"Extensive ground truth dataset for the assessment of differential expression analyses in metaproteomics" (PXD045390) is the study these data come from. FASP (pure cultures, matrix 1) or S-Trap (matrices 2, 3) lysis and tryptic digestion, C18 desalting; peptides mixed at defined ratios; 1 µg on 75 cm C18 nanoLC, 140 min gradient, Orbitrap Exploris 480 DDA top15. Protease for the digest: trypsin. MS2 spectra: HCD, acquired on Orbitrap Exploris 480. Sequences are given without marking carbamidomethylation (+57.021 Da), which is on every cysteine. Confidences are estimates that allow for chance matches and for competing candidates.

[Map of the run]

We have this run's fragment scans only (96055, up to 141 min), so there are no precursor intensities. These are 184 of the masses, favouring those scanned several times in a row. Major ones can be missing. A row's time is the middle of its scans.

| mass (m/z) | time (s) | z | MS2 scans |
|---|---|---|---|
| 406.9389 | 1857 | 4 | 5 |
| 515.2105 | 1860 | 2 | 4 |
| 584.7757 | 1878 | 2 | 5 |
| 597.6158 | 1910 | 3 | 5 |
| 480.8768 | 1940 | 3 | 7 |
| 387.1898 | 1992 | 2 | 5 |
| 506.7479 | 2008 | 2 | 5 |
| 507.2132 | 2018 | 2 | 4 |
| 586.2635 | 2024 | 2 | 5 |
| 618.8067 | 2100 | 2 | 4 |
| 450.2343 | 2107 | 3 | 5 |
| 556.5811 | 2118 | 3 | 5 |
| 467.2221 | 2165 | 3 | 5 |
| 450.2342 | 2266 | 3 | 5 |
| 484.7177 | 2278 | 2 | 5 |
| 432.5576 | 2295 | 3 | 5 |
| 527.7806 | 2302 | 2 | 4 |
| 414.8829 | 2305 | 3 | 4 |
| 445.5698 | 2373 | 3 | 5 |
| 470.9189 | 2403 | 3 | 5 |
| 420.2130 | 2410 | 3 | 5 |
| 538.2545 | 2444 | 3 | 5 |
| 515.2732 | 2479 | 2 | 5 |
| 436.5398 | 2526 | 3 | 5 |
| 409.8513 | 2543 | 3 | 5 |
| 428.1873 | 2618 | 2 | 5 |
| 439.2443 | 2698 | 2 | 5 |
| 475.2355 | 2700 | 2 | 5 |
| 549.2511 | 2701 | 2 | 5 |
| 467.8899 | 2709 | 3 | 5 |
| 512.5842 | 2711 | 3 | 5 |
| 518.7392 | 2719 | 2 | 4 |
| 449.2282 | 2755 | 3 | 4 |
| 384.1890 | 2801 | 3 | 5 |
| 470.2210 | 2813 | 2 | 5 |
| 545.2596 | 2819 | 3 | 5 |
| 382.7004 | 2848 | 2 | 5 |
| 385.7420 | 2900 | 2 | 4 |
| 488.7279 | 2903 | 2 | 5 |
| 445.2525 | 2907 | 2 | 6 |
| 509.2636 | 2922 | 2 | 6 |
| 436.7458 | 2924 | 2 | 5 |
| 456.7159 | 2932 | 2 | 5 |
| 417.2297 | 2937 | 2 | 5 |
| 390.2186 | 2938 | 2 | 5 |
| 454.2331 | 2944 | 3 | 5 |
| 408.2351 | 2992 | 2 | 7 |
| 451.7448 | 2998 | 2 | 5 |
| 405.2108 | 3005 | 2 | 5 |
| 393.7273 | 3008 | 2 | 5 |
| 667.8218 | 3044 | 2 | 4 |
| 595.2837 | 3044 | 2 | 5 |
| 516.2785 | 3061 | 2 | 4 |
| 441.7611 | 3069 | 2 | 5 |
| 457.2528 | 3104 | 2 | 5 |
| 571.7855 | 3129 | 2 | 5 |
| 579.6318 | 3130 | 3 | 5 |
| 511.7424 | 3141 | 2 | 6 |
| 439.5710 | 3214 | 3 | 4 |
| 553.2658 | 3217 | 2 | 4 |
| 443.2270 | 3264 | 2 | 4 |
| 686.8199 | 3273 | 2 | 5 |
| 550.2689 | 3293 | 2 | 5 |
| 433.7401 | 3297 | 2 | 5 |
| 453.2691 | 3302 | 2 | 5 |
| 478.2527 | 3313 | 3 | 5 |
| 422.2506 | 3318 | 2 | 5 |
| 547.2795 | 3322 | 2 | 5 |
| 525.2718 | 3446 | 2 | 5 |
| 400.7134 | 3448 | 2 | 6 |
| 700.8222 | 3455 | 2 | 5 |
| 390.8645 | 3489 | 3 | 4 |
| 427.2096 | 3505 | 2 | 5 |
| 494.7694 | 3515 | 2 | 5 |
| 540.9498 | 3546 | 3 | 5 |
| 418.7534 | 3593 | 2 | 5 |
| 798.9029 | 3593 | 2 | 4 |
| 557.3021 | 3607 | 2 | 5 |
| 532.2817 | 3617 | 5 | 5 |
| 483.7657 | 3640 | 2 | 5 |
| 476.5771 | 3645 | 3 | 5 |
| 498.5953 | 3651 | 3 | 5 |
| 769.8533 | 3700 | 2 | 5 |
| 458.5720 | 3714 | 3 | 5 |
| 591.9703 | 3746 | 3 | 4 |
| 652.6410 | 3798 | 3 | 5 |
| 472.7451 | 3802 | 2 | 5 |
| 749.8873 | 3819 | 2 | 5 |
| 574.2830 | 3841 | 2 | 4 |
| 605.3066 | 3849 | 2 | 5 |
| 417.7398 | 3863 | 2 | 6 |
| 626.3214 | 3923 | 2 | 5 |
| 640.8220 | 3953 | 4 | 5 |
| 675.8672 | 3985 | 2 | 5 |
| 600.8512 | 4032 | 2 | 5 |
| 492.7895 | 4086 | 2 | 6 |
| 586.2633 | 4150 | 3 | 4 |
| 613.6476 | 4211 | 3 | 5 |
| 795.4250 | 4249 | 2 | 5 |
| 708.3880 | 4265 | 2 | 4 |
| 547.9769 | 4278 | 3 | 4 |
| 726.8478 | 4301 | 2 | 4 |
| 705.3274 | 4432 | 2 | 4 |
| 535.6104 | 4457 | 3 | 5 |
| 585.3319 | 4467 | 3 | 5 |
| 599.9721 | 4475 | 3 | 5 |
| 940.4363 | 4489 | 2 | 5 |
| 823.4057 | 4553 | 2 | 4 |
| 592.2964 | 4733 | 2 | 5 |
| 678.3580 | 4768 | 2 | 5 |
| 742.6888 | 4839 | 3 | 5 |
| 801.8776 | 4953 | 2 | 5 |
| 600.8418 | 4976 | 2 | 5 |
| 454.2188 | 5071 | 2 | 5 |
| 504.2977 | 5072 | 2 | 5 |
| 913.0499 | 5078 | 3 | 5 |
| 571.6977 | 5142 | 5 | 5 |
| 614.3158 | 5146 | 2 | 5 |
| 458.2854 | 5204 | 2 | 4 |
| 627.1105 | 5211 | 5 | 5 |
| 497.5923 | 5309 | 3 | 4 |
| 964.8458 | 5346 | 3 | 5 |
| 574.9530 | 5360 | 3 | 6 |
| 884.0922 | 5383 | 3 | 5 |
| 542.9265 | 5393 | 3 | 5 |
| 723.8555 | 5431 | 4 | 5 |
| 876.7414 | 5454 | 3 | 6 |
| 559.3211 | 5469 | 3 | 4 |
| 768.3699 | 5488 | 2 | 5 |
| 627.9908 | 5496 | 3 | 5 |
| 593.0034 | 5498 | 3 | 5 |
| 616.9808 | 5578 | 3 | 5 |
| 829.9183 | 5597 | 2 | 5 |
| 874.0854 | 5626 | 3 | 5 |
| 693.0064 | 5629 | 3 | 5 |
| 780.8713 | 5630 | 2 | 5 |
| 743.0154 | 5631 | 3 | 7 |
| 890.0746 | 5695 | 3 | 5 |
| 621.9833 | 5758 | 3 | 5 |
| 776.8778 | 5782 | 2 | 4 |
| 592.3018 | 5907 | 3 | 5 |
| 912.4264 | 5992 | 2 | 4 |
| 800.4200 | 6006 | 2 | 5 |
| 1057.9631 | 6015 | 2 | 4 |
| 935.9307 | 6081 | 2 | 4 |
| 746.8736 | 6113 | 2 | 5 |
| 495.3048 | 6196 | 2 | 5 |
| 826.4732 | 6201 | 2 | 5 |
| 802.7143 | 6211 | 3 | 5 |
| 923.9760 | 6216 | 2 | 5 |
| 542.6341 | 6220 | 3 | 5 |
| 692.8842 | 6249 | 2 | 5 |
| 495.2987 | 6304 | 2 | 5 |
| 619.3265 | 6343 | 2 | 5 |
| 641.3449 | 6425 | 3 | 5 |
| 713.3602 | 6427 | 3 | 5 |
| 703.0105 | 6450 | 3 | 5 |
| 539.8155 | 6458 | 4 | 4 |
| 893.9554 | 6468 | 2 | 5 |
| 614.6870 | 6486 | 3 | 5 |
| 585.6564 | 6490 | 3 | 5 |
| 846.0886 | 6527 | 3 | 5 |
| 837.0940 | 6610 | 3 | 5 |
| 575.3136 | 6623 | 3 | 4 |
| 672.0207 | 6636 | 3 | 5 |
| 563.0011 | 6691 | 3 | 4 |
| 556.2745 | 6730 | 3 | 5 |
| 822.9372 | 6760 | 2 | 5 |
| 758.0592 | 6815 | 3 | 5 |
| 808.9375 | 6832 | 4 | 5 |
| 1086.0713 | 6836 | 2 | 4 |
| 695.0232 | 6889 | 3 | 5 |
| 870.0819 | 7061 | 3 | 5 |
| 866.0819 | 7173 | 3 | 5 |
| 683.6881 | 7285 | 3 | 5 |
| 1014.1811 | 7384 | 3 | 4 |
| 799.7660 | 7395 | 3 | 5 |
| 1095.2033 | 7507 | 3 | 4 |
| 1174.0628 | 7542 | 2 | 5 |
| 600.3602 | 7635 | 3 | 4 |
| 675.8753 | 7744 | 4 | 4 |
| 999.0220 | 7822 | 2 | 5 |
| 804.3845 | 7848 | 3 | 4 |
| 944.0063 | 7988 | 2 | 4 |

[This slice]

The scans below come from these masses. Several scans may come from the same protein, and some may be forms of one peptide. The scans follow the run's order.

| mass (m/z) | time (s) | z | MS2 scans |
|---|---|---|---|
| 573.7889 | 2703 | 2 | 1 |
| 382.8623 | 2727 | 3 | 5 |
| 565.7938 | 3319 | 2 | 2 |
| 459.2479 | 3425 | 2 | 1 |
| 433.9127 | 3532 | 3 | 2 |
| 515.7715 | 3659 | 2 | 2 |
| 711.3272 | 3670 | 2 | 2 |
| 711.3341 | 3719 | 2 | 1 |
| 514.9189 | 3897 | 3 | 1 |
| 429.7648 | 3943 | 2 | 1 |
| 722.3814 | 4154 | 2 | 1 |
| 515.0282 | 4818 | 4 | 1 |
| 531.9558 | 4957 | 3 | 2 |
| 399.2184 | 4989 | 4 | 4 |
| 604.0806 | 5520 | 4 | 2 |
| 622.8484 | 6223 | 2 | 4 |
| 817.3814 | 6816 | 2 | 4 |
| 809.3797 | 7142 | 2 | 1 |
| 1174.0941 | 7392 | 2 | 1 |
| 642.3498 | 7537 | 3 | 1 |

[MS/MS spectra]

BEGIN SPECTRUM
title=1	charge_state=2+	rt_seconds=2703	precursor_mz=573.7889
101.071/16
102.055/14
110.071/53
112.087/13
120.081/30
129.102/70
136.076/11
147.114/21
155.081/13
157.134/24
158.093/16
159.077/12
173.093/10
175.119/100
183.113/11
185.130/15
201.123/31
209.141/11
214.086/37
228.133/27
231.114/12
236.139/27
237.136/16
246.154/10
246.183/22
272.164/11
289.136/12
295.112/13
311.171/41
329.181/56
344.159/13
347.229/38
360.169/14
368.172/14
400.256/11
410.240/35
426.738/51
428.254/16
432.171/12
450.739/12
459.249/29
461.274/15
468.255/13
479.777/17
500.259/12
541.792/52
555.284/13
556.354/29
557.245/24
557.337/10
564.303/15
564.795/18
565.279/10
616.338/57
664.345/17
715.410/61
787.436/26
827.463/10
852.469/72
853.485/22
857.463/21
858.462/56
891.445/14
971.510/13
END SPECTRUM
Identified fragments: 175.119 is y1 +R | 246.154 is y2 +A | 616.338 is y5 +QEL | 715.410 is y6 +V | 852.469 is y7 +H | 426.738 is y7^2 | 500.259 is y8^2 +M(+15.99) | 295.112 is b2 +FM(+15.99) | 432.171 is b3 +H | 158.093 is y1-NH3 | 468.255 is y8-CH4SO^2 | 231.114 is b2-CH4SO | 368.172 is b3-CH4SO | 541.792 is prec-CH4SO^2 | 565.279 is prec-NH3^2 | 101.071 is immonium Q | 102.055 is immonium E | 110.071 is immonium H | 112.087 is immonium R-NH3 | 120.081 is immonium F
Best candidate: FM(+15.99)HVQELAR
Conf.: 99%
From: UDP-N-acetylglucosamine 1-carboxyvinyltransferase (murA, Q1MLP8, Rhizobium johnstonii)

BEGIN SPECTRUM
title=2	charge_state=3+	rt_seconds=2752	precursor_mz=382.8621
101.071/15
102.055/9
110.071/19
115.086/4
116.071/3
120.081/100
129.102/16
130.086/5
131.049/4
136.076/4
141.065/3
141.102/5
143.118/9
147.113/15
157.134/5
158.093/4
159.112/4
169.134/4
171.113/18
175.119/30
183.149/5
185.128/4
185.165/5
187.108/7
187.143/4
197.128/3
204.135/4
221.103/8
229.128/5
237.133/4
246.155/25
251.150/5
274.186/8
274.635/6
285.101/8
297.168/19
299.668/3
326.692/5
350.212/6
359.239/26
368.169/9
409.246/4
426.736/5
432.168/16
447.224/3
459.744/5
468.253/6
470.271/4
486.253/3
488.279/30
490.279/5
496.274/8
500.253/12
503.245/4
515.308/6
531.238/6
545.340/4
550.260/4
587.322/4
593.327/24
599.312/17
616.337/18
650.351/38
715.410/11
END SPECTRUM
Same neutral mass as scan 1, in a different charge state. The peaks in common include that scan's b3, y1, y2, y5, y6, y7^2 and y8^2.
Identified fragments: 175.119 is y1 +R | 246.155 is y2 +A | 359.239 is y3 +L | 488.279 is y4 +E | 616.337 is y5 +Q | 715.410 is y6 +V | 426.736 is y7^2 +H | 500.253 is y8^2 +M(+15.99) | 432.168 is b3 +FM(+15.99)H | 531.238 is b4 +V | 158.093 is y1-NH3 | 229.128 is y2-NH3 | 470.271 is y4-H2O | 599.312 is y5-NH3 | 299.668 is y5-H2O^2 | 468.253 is y8-CH4SO^2 | 368.169 is b3-CH4SO | 503.245 is a4 | 157.134 is LA-CO internal | 185.128 is LA internal | 237.133 is HV internal | 285.101 is M(+15.99)H internal | 101.071 is immonium Q | 102.055 is immonium E | 110.071 is immonium H | 120.081 is immonium F
Best candidate: FM(+15.99)HVQELAR
Conf.: 99%
From: UDP-N-acetylglucosamine 1-carboxyvinyltransferase (murA, Q1MLP8, Rhizobium johnstonii)

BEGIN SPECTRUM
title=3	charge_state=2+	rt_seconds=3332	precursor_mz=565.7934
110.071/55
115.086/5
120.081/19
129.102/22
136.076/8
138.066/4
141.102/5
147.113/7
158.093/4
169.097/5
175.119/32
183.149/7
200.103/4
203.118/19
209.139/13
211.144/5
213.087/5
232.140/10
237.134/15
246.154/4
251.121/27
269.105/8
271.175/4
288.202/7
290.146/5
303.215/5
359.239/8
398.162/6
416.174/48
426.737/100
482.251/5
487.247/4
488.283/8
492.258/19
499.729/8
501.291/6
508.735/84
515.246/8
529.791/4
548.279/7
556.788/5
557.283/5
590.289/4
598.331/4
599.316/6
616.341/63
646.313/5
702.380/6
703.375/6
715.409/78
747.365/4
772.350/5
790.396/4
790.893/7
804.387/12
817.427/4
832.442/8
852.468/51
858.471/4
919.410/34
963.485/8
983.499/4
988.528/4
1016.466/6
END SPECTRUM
Compared with scan 1, the neutral mass is about 15.99 Da lighter. Shared peaks include that scan's y1, y2, y5, y6, y7 and y7^2. Moved by the same mass, divided by the ion's charge: scan 1's b3 to 416.174, y8^2 to 492.258.
Identified fragments: 175.119 is y1 +R | 246.154 is y2 +A | 359.239 is y3 +L | 488.283 is y4 +E | 616.341 is y5 +Q | 715.409 is y6 +V | 852.468 is y7 +H | 426.737 is y7^2 | 983.499 is y8 +M | 492.258 is y8^2 | 416.174 is b3 +FMH | 515.246 is b4 +V | 772.350 is b6 +QE | 158.093 is y1-NH3 | 598.331 is y5-H2O | 599.316 is y5-NH3 | 398.162 is b3-H2O | 251.121 is a2 | 487.247 is a4 | 556.788 is prec-H2O^2 | 557.283 is prec-NH3^2 | 209.139 is HV-CO internal | 237.134 is HV internal | 269.105 is MH internal | 110.071 is immonium H | 120.081 is immonium F
Best candidate: FMHVQELAR
Conf.: 99%
From: UDP-N-acetylglucosamine 1-carboxyvinyltransferase (murA, Q1MLP8, Rhizobium johnstonii)

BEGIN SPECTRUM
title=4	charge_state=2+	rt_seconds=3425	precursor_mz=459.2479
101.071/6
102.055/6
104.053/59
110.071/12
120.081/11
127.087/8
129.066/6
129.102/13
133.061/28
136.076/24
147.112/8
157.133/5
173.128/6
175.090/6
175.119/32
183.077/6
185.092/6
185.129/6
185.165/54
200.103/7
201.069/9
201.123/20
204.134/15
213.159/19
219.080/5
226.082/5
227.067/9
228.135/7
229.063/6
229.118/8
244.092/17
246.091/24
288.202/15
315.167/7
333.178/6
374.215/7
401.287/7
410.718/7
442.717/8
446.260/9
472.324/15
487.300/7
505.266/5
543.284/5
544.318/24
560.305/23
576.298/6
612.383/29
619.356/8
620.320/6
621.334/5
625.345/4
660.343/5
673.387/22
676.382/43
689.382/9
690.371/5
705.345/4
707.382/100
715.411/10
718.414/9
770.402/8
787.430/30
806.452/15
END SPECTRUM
Identified fragments: nothing assigned
Best candidate: no peptide assigned

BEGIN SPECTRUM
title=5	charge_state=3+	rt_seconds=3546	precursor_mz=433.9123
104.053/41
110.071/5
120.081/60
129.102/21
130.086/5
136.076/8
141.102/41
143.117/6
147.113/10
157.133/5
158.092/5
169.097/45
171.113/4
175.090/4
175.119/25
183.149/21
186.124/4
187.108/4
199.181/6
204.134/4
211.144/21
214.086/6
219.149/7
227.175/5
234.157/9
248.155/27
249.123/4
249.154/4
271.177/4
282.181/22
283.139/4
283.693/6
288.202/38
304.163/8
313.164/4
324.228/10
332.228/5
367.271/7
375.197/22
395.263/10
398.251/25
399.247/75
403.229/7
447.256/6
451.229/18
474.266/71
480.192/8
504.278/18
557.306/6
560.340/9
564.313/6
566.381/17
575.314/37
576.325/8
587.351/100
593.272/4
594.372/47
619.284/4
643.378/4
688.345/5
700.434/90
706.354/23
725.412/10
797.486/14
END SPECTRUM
Identified fragments: 175.119 is y1 +R | 288.202 is y2 +L | 403.229 is y3 +D | 504.278 is y4 +T | 575.314 is y5 +A | 706.354 is y6 +M | 398.251 is b4 | 248.155 is b5^2 +P | 594.372 is b6 +V | 725.412 is b7 +M | 158.092 is y1-NH3 | 271.177 is y2-NH3 | 557.306 is y5-H2O | 688.345 is y6-H2O | 566.381 is a6 | 104.053 is immonium M
Best candidate: LRGAPVMATDLR
Conf.: 99%
From: UDP-N-acetylglucosamine 1-carboxyvinyltransferase (murA, Q1MLP8, Rhizobium johnstonii)
Another precursor seems to contribute: APLLVAER/2 at m/z 434.77, with 169.097 is b2 | 282.181 is b3 | 304.163 is y2 | 375.197 is y3 | 395.263 is b4 | 474.266 is y4 | 587.351 is y5 | 700.434 is y6 | 797.486 is y7

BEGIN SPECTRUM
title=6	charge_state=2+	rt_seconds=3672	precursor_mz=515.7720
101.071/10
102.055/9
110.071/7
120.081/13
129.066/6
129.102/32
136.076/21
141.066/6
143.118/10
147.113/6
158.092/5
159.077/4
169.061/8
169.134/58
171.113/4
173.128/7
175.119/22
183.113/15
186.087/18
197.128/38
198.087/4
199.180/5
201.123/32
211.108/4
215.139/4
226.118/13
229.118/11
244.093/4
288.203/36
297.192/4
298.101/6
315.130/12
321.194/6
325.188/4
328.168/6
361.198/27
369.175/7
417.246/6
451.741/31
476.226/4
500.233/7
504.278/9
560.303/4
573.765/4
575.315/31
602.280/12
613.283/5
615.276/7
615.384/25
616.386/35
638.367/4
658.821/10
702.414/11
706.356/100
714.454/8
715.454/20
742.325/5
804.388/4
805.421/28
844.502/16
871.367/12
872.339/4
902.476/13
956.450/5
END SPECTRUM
Relative to scan 5, this peptide measures about 269.19 Da lighter. The peaks in common include scan 5's y1, y2, y4, y5 and y6. Shifted by that mass: that scan's b4 to 129.066 (b2 here), b6 to 325.188 (b4 here).
Identified fragments: 175.119 is y1 +R | 288.203 is y2 +L | 504.278 is y4 +TD | 575.315 is y5 +A | 706.356 is y6 +M | 805.421 is y7 +V | 902.476 is y8 +P | 451.741 is y8^2 | 129.066 is b2 +GA | 226.118 is b3 +P | 325.188 is b4 +V | 158.092 is y1-NH3 | 101.071 is a2 | 297.192 is a4 | 328.168 is PVM internal | 615.276 is PVMATD internal
Best candidate: GAPVMATDLR
Conf.: 99%
From: UDP-N-acetylglucosamine 1-carboxyvinyltransferase (murA, Q1MLP8, Rhizobium johnstonii)
Another precursor seems to contribute: EVLGFKEEHDWR/3 at m/z 515.59, with 229.118 is b2 | 361.198 is y2 | 476.226 is y3 | 613.283 is y4 | 742.325 is y5 | 871.367 is y6

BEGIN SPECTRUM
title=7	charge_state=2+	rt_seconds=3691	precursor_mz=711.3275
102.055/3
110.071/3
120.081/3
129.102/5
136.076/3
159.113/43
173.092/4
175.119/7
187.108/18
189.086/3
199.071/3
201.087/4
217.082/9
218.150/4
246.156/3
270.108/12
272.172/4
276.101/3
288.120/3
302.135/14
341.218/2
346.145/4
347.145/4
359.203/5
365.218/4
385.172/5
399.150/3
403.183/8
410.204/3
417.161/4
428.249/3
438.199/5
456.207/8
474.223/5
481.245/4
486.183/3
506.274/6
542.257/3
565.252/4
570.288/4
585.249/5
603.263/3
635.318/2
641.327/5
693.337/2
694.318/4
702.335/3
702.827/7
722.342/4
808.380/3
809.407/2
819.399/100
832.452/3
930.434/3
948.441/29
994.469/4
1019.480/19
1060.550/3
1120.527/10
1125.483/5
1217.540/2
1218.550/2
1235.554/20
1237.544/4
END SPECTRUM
Identified fragments: 175.119 is y1 +R | 272.172 is y2 +P | 359.203 is y3 +S | 506.274 is y4 +F | 635.318 is y5 +E | 722.342 is y6 +S | 819.399 is y7 +P | 410.204 is y7^2 | 948.441 is y8 +E | 1019.480 is y9 +A | 1120.527 is y10 +T | 1235.554 is y11 +D | 187.108 is b2 +SV | 302.135 is b3 +D | 403.183 is b4 +T | 474.223 is b5 +A | 603.263 is b6 +E | 930.434 is y8-H2O | 1217.540 is y11-H2O | 385.172 is b4-H2O | 456.207 is b5-H2O | 585.249 is b6-H2O | 159.113 is a2 | 173.092 is TA internal | 189.086 is DT-CO internal | 199.071 is DT-H2O internal | 201.087 is AE internal | 217.082 is DT internal | 270.108 is DTA-H2O internal | 288.120 is DTA internal | 417.161 is DTAE internal | 102.055 is immonium E | 120.081 is immonium F | 1218.550 is y11-H2O+i
Best candidate: SVDTAEPSEFSPR
Conf.: 99%
From: TetR family transcriptional regulator (RL3206, Q1MED3, Rhizobium johnstonii)

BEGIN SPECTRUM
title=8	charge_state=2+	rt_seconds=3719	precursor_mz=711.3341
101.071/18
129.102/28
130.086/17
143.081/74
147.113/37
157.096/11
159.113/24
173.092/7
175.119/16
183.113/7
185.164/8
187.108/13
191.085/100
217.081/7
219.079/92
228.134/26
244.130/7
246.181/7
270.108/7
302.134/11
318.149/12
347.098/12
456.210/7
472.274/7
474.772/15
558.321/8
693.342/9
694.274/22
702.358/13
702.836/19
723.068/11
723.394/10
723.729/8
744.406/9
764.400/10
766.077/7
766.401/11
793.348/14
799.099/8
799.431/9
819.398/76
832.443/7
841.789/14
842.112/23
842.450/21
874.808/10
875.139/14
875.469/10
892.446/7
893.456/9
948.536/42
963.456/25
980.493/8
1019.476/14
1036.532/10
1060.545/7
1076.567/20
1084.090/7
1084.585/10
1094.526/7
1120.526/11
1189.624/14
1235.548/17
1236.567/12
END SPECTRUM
The same precursor as scan 7 and at about the same time. Recurring here: that scan's b2, b3, y1, y7, y9, y10 and y11.
Identified fragments: 175.119 is y1 +R | 819.398 is y7 | 1019.476 is y9 +AE | 1120.526 is y10 +T | 1235.548 is y11 +D | 187.108 is b2 +SV | 302.134 is b3 +D | 456.210 is b5-H2O | 159.113 is a2
Best candidate: SVDTAEPSEFSPR
Conf.: 90%
From: TetR family transcriptional regulator (RL3206, Q1MED3, Rhizobium johnstonii)

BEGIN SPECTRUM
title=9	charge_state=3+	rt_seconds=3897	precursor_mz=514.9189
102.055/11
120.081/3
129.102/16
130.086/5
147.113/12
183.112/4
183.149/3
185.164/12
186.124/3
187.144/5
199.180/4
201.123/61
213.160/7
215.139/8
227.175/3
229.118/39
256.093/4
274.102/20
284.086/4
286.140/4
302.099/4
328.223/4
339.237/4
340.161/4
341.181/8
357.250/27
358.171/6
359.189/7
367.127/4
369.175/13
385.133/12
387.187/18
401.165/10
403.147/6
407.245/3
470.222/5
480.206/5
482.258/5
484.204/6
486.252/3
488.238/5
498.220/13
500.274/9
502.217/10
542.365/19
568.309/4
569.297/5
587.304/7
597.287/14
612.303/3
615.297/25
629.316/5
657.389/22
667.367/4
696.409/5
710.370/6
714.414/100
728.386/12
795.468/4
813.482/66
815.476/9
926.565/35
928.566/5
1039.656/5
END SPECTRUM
Identified fragments: nothing assigned
Best candidate: none found

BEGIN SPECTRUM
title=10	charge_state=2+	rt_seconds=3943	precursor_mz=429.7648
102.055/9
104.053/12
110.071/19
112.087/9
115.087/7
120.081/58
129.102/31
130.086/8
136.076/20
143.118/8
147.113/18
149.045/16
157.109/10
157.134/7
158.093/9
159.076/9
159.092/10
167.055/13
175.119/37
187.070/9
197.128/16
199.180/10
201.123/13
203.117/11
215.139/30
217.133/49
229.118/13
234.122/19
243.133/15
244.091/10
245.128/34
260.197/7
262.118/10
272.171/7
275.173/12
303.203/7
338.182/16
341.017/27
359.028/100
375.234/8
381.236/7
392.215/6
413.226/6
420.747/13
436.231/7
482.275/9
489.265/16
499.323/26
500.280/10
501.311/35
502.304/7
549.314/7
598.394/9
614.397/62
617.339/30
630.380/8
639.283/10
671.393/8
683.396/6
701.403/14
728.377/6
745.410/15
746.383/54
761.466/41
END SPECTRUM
Identified fragments: 175.119 is y1 +R | 272.171 is y2 +P | 501.311 is y4 +TK | 614.397 is y5 +L | 761.466 is y6 +F | 381.236 is y6^2 | 245.128 is b2 +PF | 157.109 is y1-H2O | 158.093 is y1-NH3 | 217.133 is a2 | 112.087 is immonium R-NH3 | 120.081 is immonium F
Best candidate: PFLTKPR
Conf.: 98%
From: HAD family phosphatase (RL1077, Q1MKD1, Rhizobium johnstonii)

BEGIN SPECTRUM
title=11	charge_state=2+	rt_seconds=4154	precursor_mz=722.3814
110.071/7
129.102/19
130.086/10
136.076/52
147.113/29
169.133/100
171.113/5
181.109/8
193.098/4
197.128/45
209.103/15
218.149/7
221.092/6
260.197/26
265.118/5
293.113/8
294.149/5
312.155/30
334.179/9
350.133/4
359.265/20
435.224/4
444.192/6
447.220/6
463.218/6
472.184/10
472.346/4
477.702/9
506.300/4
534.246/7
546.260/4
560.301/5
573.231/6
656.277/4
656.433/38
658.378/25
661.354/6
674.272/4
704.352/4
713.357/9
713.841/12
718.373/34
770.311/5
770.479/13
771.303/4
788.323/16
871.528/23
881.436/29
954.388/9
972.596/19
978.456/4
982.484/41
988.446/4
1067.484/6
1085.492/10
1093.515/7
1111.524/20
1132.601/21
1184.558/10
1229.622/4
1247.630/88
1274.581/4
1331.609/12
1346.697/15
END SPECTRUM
Identified fragments: nothing assigned
Best candidate: no confident match

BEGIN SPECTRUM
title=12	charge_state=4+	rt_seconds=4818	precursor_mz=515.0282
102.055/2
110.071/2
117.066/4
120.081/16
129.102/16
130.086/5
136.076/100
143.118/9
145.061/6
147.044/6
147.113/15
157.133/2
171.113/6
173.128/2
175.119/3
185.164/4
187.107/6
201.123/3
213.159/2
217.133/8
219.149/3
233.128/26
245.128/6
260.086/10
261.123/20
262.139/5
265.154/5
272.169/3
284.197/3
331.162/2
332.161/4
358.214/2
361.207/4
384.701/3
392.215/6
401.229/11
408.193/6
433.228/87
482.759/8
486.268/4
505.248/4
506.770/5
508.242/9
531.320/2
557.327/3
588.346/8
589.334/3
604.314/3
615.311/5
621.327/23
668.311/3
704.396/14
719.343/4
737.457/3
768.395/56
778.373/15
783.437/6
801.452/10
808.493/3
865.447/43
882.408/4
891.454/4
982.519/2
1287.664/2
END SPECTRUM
Identified fragments: 147.113 is y1 +K | 486.268 is y4 +THT | 615.311 is y5 +E | 778.373 is y6 +Y | 891.454 is y7 +I | 1287.664 is y11 | 145.061 is b2 +SG | 260.086 is b3 +D | 982.519 is b10 | 129.102 is y1-H2O | 130.086 is y1-NH3 | 482.759 is b10-H2O^2 | 117.066 is a2 | 284.197 is GLI internal | 102.055 is immonium E | 110.071 is immonium H | 136.076 is immonium Y
Best candidate: SGDVGLIKPDIAIYETHTK
Conf.: 50%
Next best: SGDVGLIKPDLAIYETHTK 50%
Leucine and isoleucine cannot be told apart here.
From: HAD family phosphatase (RL1077, Q1MKD1, Rhizobium johnstonii)

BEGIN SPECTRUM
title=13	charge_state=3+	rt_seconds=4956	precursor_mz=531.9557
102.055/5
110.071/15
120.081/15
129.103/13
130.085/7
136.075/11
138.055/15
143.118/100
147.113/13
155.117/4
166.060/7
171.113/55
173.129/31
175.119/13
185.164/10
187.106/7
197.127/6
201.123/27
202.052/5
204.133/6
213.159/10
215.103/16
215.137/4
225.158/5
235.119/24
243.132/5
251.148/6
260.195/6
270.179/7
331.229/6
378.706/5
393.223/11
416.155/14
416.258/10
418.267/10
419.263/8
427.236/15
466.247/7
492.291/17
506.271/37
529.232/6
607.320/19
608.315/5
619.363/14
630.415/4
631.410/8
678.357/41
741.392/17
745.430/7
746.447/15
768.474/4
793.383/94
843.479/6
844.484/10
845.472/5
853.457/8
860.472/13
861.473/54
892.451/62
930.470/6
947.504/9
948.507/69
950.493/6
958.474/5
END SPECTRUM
Identified fragments: 175.119 is y1 +R | 506.271 is y4 +PFS | 619.363 is y5 +L | 378.706 is y6^2 +H | 853.457 is y7 +P | 427.236 is y7^2 | 213.159 is b2 +VL | 741.392 is b6 | 950.493 is y8-H2O | 185.164 is a2 | 110.071 is immonium H | 120.081 is immonium F | 136.075 is immonium Y
Best candidate: VLIHYDPHLPFSR
Conf.: 99%
From: HAD family phosphatase (RL1077, Q1MKD1, Rhizobium johnstonii)
Another precursor seems to contribute: GIVDADVAFR/2 at m/z 531.78, with 171.113 is b2 | 270.179 is b3 | 393.223 is y3 | 492.291 is y4 | 607.320 is y5 | 678.357 is y6 | 793.383 is y7 | 892.451 is y8

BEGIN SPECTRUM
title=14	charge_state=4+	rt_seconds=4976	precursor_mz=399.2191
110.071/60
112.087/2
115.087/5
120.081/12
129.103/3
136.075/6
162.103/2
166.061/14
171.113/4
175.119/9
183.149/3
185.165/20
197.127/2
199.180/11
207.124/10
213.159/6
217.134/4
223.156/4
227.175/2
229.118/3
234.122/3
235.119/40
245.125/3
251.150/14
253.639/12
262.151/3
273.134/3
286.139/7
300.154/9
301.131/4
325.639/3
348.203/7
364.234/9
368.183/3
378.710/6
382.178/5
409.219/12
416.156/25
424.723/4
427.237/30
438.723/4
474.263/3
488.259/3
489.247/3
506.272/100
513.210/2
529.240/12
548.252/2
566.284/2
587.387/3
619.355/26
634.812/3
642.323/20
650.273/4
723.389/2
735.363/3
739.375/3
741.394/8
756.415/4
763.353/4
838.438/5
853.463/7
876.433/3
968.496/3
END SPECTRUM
Same neutral mass as scan 13, at another charge and at about the same time. Recurring here: scan 13's b2, b6, y1, y4, y5, y6^2, y7 and y7^2.
Identified fragments: 175.119 is y1 +R | 262.151 is y2 +S | 409.219 is y3 +F | 506.272 is y4 +P | 253.639 is y4^2 | 619.355 is y5 +L | 756.415 is y6 +H | 378.710 is y6^2 | 853.463 is y7 +P | 427.237 is y7^2 | 968.496 is y8 +D | 566.284 is y9^2 +Y | 634.812 is y10^2 +H | 213.159 is b2 +VL | 741.394 is b6 | 838.438 is b7 +P | 488.259 is b8^2 +H | 245.125 is y2-NH3 | 489.247 is y4-NH3 | 185.165 is a2 | 199.180 is LI-CO internal | 207.124 is PH-CO internal | 223.156 is IH-CO internal | 227.175 is LI internal | 235.119 is PH internal | 251.150 is IH internal | 273.134 is HY-CO internal | 301.131 is HY internal | 348.203 is PHL internal | 364.234 is LIH internal | 416.156 is HYD internal | 513.210 is HYDP internal | 529.240 is IHYD internal | 110.071 is immonium H | 112.087 is immonium R-NH3 | 120.081 is immonium F | 136.075 is immonium Y
Best candidate: VLIHYDPHLPFSR
Conf.: 99%
From: HAD family phosphatase (RL1077, Q1MKD1, Rhizobium johnstonii)

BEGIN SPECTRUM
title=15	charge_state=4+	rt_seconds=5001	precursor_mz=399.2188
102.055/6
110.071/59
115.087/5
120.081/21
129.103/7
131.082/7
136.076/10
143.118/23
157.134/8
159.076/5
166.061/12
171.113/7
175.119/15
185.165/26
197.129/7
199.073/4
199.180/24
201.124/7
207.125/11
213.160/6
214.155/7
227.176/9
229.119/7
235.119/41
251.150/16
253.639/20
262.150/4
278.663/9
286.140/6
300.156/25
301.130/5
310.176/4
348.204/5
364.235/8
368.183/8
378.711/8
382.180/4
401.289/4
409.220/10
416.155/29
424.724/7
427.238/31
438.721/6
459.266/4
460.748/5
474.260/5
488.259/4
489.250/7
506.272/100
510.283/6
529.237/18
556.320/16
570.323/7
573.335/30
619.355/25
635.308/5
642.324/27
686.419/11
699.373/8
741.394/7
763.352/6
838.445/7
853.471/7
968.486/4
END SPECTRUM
The same neutral mass as scan 13, at another charge. The peaks in common include scan 13's b2, b6, y1, y4, y5, y6^2, y7 and y7^2.
Identified fragments: 175.119 is y1 +R | 262.150 is y2 +S | 409.220 is y3 +F | 506.272 is y4 +P | 253.639 is y4^2 | 619.355 is y5 +L | 378.711 is y6^2 +H | 853.471 is y7 +P | 427.238 is y7^2 | 968.486 is y8 +D | 213.160 is b2 +VL | 741.394 is b6 | 838.445 is b7 +P | 488.259 is b8^2 +H | 489.250 is y4-NH3 | 185.165 is a2 | 199.180 is LI-CO internal | 207.125 is PH-CO internal | 227.176 is LI internal | 235.119 is PH internal | 251.150 is IH internal | 301.130 is HY internal | 348.204 is PHL internal | 364.235 is LIH internal | 416.155 is HYD internal | 529.237 is IHYD internal | 110.071 is immonium H | 120.081 is immonium F | 136.076 is immonium Y
Best candidate: VLIHYDPHLPFSR
Conf.: 99%
From: HAD family phosphatase (RL1077, Q1MKD1, Rhizobium johnstonii)

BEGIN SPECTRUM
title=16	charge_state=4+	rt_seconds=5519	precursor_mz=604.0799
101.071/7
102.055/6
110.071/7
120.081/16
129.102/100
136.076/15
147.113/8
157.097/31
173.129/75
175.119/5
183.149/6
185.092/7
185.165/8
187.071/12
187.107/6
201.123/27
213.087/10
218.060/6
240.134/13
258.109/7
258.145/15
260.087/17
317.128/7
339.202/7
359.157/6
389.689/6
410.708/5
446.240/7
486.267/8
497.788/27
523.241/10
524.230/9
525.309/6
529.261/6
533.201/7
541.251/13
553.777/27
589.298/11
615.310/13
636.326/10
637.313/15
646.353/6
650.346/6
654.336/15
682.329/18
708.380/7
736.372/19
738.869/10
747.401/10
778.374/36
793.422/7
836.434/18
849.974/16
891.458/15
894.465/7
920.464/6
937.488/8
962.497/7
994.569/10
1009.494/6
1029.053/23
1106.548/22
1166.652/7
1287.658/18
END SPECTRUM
Identified fragments: 147.113 is y1 +K | 486.267 is y4 +THT | 615.310 is y5 +E | 778.374 is y6 +Y | 389.689 is y6^2 | 891.458 is y7 +I | 962.497 is y8 +A | 1287.658 is y11 +PDI | 708.380 is y12^2 +K | 849.974 is y15^2 +GLI | 1029.053 is y19^2 | 157.097 is b2 +GV | 258.145 is b3 +T | 240.134 is b3-H2O | 339.202 is b4-H2O | 129.102 is a2 | 260.087 is SGD internal | 359.157 is VSGD internal | 102.055 is immonium E | 110.071 is immonium H | 136.076 is immonium Y
Best candidate: GVTVSGDVGLIKPDIAIYETHTK
Conf.: 80%
Next best: GVTVSGDVGLIKPDLAIYETHTK 15%
Leucine and isoleucine cannot be told apart here.
From: HAD family phosphatase (RL1077, Q1MKD1, Rhizobium johnstonii)
Another precursor seems to contribute: QQFHIPSVLGEAPDFTDQQKK/4 at m/z 604.05, with 541.251 is b4 | 646.353 is y5 | 654.336 is b5 | 747.401 is y6 | 894.465 is y7 | 937.488 is b8 | 1009.494 is y8 | 1106.548 is y9

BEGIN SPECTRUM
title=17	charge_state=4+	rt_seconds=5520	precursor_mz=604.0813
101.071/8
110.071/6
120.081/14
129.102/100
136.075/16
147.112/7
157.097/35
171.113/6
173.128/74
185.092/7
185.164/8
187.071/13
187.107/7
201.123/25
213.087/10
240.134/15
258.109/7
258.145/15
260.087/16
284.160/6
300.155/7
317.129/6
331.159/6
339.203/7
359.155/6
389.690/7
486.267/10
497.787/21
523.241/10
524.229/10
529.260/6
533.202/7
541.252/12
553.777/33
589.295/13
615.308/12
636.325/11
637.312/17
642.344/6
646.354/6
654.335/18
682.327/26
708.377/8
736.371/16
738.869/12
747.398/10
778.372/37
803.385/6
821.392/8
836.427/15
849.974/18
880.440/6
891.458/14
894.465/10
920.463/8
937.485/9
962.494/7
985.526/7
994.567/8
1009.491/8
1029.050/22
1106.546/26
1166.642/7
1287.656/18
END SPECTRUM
Identified fragments: 147.112 is y1 +K | 486.267 is y4 +THT | 615.308 is y5 +E | 778.372 is y6 +Y | 389.690 is y6^2 | 891.458 is y7 +I | 962.494 is y8 +A | 1287.656 is y11 +PDI | 708.377 is y12^2 +K | 849.974 is y15^2 +GLI | 985.526 is y18^2 +GDV | 1029.050 is y19^2 +S | 157.097 is b2 +GV | 258.145 is b3 +T | 240.134 is b3-H2O | 339.203 is b4-H2O | 129.102 is a2 | 260.087 is SGD internal | 300.155 is DIA internal | 359.155 is VSGD internal | 110.071 is immonium H | 136.075 is immonium Y
Best candidate: GVTVSGDVGLIKPDIAIYETHTK
Conf.: 80%
Next best: GVTVSGDVGLIKPDLAIYETHTK 15%
Leucine and isoleucine cannot be told apart here.
From: HAD family phosphatase (RL1077, Q1MKD1, Rhizobium johnstonii)
Another precursor seems to contribute: QQFHIPSVLGEAPDFTDQQKK/4 at m/z 604.05, with 541.252 is b4 | 646.354 is y5 | 654.335 is b5 | 747.398 is y6 | 894.465 is y7 | 937.485 is b8 | 1009.491 is y8 | 1106.546 is y9

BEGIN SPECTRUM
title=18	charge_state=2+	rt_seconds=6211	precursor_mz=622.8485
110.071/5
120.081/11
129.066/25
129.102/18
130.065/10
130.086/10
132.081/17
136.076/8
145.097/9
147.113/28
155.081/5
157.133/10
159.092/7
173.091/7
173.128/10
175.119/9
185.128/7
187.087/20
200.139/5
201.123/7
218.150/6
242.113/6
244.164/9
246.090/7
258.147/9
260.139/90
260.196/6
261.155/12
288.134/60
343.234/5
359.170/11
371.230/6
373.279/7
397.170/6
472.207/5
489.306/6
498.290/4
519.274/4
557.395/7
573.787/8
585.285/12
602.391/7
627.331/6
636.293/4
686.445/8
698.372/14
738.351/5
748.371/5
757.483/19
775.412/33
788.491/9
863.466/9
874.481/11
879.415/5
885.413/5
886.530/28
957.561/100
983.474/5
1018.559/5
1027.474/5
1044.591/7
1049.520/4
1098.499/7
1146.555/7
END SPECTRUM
Identified fragments: 147.113 is y1 +K | 260.196 is y2 +I | 373.279 is y3 +L | 557.395 is y5 +AL | 686.445 is y6 +E | 757.483 is y7 +A | 886.530 is y8 +E | 957.561 is y9 +A | 288.134 is b2 +TW | 359.170 is b3 +A | 129.102 is y1-H2O | 130.086 is y1-NH3 | 260.139 is a2 | 157.133 is AL-CO internal | 185.128 is AL internal | 159.092 is immonium W
Best candidate: TWAEAEALLIK
Conf.: 99%
From: HAD family phosphatase (RL1077, Q1MKD1, Rhizobium johnstonii)

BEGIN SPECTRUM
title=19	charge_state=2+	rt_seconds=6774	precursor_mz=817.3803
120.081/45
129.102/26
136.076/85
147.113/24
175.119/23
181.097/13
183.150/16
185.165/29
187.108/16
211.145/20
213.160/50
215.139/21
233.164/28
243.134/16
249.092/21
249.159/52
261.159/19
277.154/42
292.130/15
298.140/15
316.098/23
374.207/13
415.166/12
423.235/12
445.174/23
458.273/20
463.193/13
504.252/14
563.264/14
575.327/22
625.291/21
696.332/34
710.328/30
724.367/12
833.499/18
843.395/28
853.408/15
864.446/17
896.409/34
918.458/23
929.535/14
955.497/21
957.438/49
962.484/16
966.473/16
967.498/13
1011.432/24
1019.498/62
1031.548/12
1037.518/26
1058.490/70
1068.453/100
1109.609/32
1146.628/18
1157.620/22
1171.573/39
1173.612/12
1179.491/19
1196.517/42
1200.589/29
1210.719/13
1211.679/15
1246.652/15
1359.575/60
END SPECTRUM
Identified fragments: 175.119 is y1 +R | 423.235 is y3 +TF | 625.291 is y5 +SD | 696.332 is y6 +A | 843.395 is y7 +F | 957.438 is y8 +N | 1058.490 is y9 +T | 1171.573 is y10 +L | 710.328 is y12^2 +TM(+15.99) | 463.193 is b4 | 298.140 is b3-H2O | 445.174 is b4-H2O | 187.108 is a2 | 120.081 is immonium F
Best candidate: DVTM(+15.99)LTNFASDTFR
Conf.: 99%
From: HAD family phosphatase (RL1077, Q1MKD1, Rhizobium johnstonii)
Another precursor seems to contribute: IYYQGDWFDLCR/2 at m/z 818.37, with 277.154 is b2 | 563.264 is y4 | 896.409 is y6 | 1011.432 is y7 | 1068.453 is y8 | 1196.517 is y9 | 1359.575 is y10

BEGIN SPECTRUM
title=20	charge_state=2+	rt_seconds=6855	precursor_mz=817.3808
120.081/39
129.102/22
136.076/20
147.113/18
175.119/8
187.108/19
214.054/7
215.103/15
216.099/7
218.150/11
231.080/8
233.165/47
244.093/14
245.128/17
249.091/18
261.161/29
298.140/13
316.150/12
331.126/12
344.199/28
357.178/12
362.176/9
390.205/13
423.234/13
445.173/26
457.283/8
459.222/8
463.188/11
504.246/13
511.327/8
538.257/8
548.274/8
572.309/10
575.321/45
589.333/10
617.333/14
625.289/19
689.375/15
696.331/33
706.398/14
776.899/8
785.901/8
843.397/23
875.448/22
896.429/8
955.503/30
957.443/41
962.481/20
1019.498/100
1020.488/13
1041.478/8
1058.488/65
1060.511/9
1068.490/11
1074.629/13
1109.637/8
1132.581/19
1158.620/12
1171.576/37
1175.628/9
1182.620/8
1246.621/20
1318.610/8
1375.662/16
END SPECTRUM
The same precursor as scan 19. Recurring here: that scan's y1, y3, y5, y6, y7, y8, y9 and y10.
Identified fragments: 175.119 is y1 +R | 423.234 is y3 +TF | 538.257 is y4 +D | 625.289 is y5 +S | 696.331 is y6 +A | 843.397 is y7 +F | 957.443 is y8 +N | 1058.488 is y9 +T | 1171.576 is y10 +L | 1318.610 is y11 +M(+15.99) | 215.103 is b2 +DV | 316.150 is b3 +T | 463.188 is b4 +M(+15.99) | 1041.478 is y9-NH3 | 298.140 is b3-H2O | 445.173 is b4-H2O | 187.108 is a2 | 362.176 is TM(+15.99)L internal | 120.081 is immonium F
Best candidate: DVTM(+15.99)LTNFASDTFR
Conf.: 99%
From: HAD family phosphatase (RL1077, Q1MKD1, Rhizobium johnstonii)

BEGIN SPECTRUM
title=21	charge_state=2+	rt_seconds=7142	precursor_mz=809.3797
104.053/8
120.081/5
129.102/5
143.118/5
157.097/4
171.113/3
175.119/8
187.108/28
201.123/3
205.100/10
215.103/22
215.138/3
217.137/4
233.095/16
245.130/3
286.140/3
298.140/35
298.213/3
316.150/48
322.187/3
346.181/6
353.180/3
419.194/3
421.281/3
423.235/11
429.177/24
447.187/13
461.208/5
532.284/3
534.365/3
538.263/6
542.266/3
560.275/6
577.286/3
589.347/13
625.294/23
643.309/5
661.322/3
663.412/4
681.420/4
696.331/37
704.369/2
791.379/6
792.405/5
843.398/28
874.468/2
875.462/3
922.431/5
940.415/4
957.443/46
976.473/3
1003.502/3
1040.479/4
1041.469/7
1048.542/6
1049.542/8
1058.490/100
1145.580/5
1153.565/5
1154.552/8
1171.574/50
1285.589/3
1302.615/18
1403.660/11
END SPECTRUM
Against scan 19, the neutral mass is about 16.00 Da lighter. Shared peaks include scan 19's y1, y3, y5, y6, y7, y8, y9 and y10. Moved by the same mass: that scan's b4 to 447.187.
Identified fragments: 175.119 is y1 +R | 322.187 is y2 +F | 423.235 is y3 +T | 538.263 is y4 +D | 625.294 is y5 +S | 696.331 is y6 +A | 843.398 is y7 +F | 957.443 is y8 +N | 1058.490 is y9 +T | 1171.574 is y10 +L | 1302.615 is y11 +M | 1403.660 is y12 +T | 215.103 is b2 +DV | 316.150 is b3 +T | 447.187 is b4 +M | 560.275 is b5 +L | 661.322 is b6 +T | 922.431 is b8 +NF | 940.415 is y8-NH3 | 1040.479 is y9-H2O | 1041.469 is y9-NH3 | 1153.565 is y10-H2O | 1154.552 is y10-NH3 | 577.286 is y10-H2O^2 | 1285.589 is y11-NH3 | 298.140 is b3-H2O | 429.177 is b4-H2O | 542.266 is b5-H2O | 643.309 is b6-H2O | 187.108 is a2 | 419.194 is a4 | 201.123 is VT internal | 205.100 is TM-CO internal | 215.138 is LT internal | 217.137 is ML-CO internal | 233.095 is TM internal | 245.130 is ML internal | 346.181 is TML internal | 104.053 is immonium M | 120.081 is immonium F
Best candidate: DVTMLTNFASDTFR
Conf.: 99%
From: HAD family phosphatase (RL1077, Q1MKD1, Rhizobium johnstonii)
Another precursor seems to contribute: GIDIKPSAFTDMVGSISDPAFVR/3 at m/z 808.41, with 171.113 is b2 | 286.140 is b3 | 589.347 is y5 | 704.369 is y6 | 1048.542 is y10 | 1145.580 is b11

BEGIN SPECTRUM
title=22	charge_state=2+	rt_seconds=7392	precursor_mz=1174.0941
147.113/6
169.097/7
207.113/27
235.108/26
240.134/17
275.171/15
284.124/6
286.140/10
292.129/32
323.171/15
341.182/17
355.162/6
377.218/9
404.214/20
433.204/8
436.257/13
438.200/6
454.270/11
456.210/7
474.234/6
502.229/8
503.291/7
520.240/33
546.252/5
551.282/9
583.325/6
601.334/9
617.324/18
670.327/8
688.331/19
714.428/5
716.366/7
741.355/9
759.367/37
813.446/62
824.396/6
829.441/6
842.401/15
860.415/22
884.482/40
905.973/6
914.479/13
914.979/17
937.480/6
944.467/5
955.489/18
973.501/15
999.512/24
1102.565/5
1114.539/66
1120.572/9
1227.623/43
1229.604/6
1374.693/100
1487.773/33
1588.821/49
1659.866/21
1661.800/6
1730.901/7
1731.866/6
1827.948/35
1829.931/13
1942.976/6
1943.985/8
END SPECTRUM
Identified fragments: 147.113 is y1 +K | 275.171 is y3 +GA | 404.214 is y4 +E | 617.324 is y6 +NV | 813.446 is y8 +PV | 884.482 is y9 +A | 999.512 is y10 +D | 1114.539 is y11 +D | 1227.623 is y12 +I | 1374.693 is y13 +F | 1487.773 is y14 +I | 1588.821 is y15 +T | 1659.866 is y16 +A | 1730.901 is y17 +A | 1827.948 is y18 +P | 914.479 is y18^2 | 1942.976 is y19 +D | 235.108 is b2 +SF | 292.129 is b3 +G | 520.240 is b5 +LD | 688.331 is b7 +PA | 759.367 is b8 +A | 860.415 is b9 +T | 973.501 is b10 +I | 1120.572 is b11 +F | 1943.985 is b19 | 905.973 is y18-NH3^2 | 502.229 is b5-H2O | 741.355 is b8-H2O | 842.401 is b9-H2O | 955.489 is b10-H2O | 1102.565 is b11-H2O | 207.113 is a2 | 169.097 is PA internal | 240.134 is PAA internal | 284.124 is DPA internal | 286.140 is GLD internal | 341.182 is PAAT internal | 355.162 is DPAA internal | 601.334 is PAATIF internal | 914.979 is y18^2+i
Best candidate: SFGLDPAATIFIDDAPVNVEGAK
Conf.: 99%
From: HAD family phosphatase (RL1077, Q1MKD1, Rhizobium johnstonii)

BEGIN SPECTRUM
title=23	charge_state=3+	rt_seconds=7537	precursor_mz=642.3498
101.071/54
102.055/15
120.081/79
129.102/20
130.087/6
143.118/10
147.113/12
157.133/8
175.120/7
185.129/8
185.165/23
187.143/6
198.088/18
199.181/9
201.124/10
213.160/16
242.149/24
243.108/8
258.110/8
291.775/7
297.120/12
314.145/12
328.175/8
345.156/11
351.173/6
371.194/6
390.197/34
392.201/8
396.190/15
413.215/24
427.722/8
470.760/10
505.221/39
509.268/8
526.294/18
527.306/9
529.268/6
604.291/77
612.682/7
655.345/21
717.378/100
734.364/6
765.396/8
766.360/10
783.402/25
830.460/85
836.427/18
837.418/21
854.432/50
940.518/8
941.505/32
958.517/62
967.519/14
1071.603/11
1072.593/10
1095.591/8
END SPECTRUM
Identified fragments: 147.113 is y1 +K | 390.197 is y4 +GGE | 505.221 is y5 +D | 604.291 is y6 +V | 717.378 is y7 +L | 830.460 is y8 +L | 958.517 is y9 +Q | 1071.603 is y10 +L | 243.108 is b2 +QN | 314.145 is b3 +A | 413.215 is b4 +V | 526.294 is b5 +L | 655.345 is b6 +E | 783.402 is b7 +Q | 854.432 is b8 +A | 967.519 is b9 +L | 1095.591 is b10 +Q | 129.102 is y1-H2O | 130.087 is y1-NH3 | 940.518 is y9-H2O | 941.505 is y9-NH3 | 470.760 is y9-H2O^2 | 527.306 is y10-H2O^2 | 297.120 is b3-NH3 | 396.190 is b4-NH3 | 509.268 is b5-NH3 | 765.396 is b7-H2O | 766.360 is b7-NH3 | 836.427 is b8-H2O | 837.418 is b8-NH3 | 101.071 is a1 | 157.133 is AL-CO internal | 185.129 is AL internal | 185.165 is VL-CO internal | 213.160 is VL internal | 242.149 is LQ internal | 258.110 is EQ internal | 371.194 is LEQ internal | 102.055 is immonium E
Best candidate: QNAVLEQALQLLVDGGEK
Conf.: 99%
From: TetR family transcriptional regulator (RL3206, Q1MED3, Rhizobium johnstonii)

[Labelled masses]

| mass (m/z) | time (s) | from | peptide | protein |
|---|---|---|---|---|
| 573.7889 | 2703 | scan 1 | FM(+15.99)HVQELAR | murA |
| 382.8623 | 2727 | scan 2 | FM(+15.99)HVQELAR | murA |
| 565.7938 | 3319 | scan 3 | FMHVQELAR | murA |
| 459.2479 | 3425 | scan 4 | unknown | - |
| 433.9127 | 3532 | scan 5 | LRGAPVMATDLR | murA |
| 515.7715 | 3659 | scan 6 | GAPVMATDLR | murA |
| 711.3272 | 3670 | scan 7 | SVDTAEPSEFSPR | TetR family transcriptional regulator (Q1MED3) |
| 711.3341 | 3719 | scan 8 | SVDTAEPSEFSPR | TetR family transcriptional regulator (Q1MED3) |
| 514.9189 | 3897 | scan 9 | unknown | - |
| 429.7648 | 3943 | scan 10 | PFLTKPR | HAD family phosphatase (Q1MKD1) |
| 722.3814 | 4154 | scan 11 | unknown | - |
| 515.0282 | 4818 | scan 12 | SGDVGLIKPDIAIYETHTK (I or L uncertain) | HAD family phosphatase (Q1MKD1) |
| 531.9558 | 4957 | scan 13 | VLIHYDPHLPFSR | HAD family phosphatase (Q1MKD1) |
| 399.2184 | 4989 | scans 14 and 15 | VLIHYDPHLPFSR | HAD family phosphatase (Q1MKD1) |
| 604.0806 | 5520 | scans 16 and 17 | GVTVSGDVGLIKPDIAIYETHTK (I or L uncertain) | HAD family phosphatase (Q1MKD1) |
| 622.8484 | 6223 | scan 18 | TWAEAEALLIK | HAD family phosphatase (Q1MKD1) |
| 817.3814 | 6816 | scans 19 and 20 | DVTM(+15.99)LTNFASDTFR | HAD family phosphatase (Q1MKD1) |
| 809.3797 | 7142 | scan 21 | DVTMLTNFASDTFR | HAD family phosphatase (Q1MKD1) |
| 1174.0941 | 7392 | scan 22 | SFGLDPAATIFIDDAPVNVEGAK | HAD family phosphatase (Q1MKD1) |
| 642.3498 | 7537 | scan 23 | QNAVLEQALQLLVDGGEK | TetR family transcriptional regulator (Q1MED3) |

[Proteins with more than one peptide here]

- Scans 1, 2, 3, 5 and 6: 3 peptides of UDP-N-acetylglucosamine 1-carboxyvinyltransferase (murA, Q1MLP8, Rhizobium johnstonii). These scans cover residues 344-352 and 372-383 of its 430 residues.
- Scans 7, 8 and 23: 2 peptides of TetR family transcriptional regulator (RL3206, Q1MED3, Rhizobium johnstonii). These scans cover residues 7-37 of its 221 residues.
- Scans 10, 12, 13, 14, 15, 16, 17, 18, 19, 20, 21 and 22: 7 peptides of HAD family phosphatase (RL1077, Q1MKD1, Rhizobium johnstonii). These scans cover residues 15-27, 56-66, 106-119 and 126-178 of its 204 residues.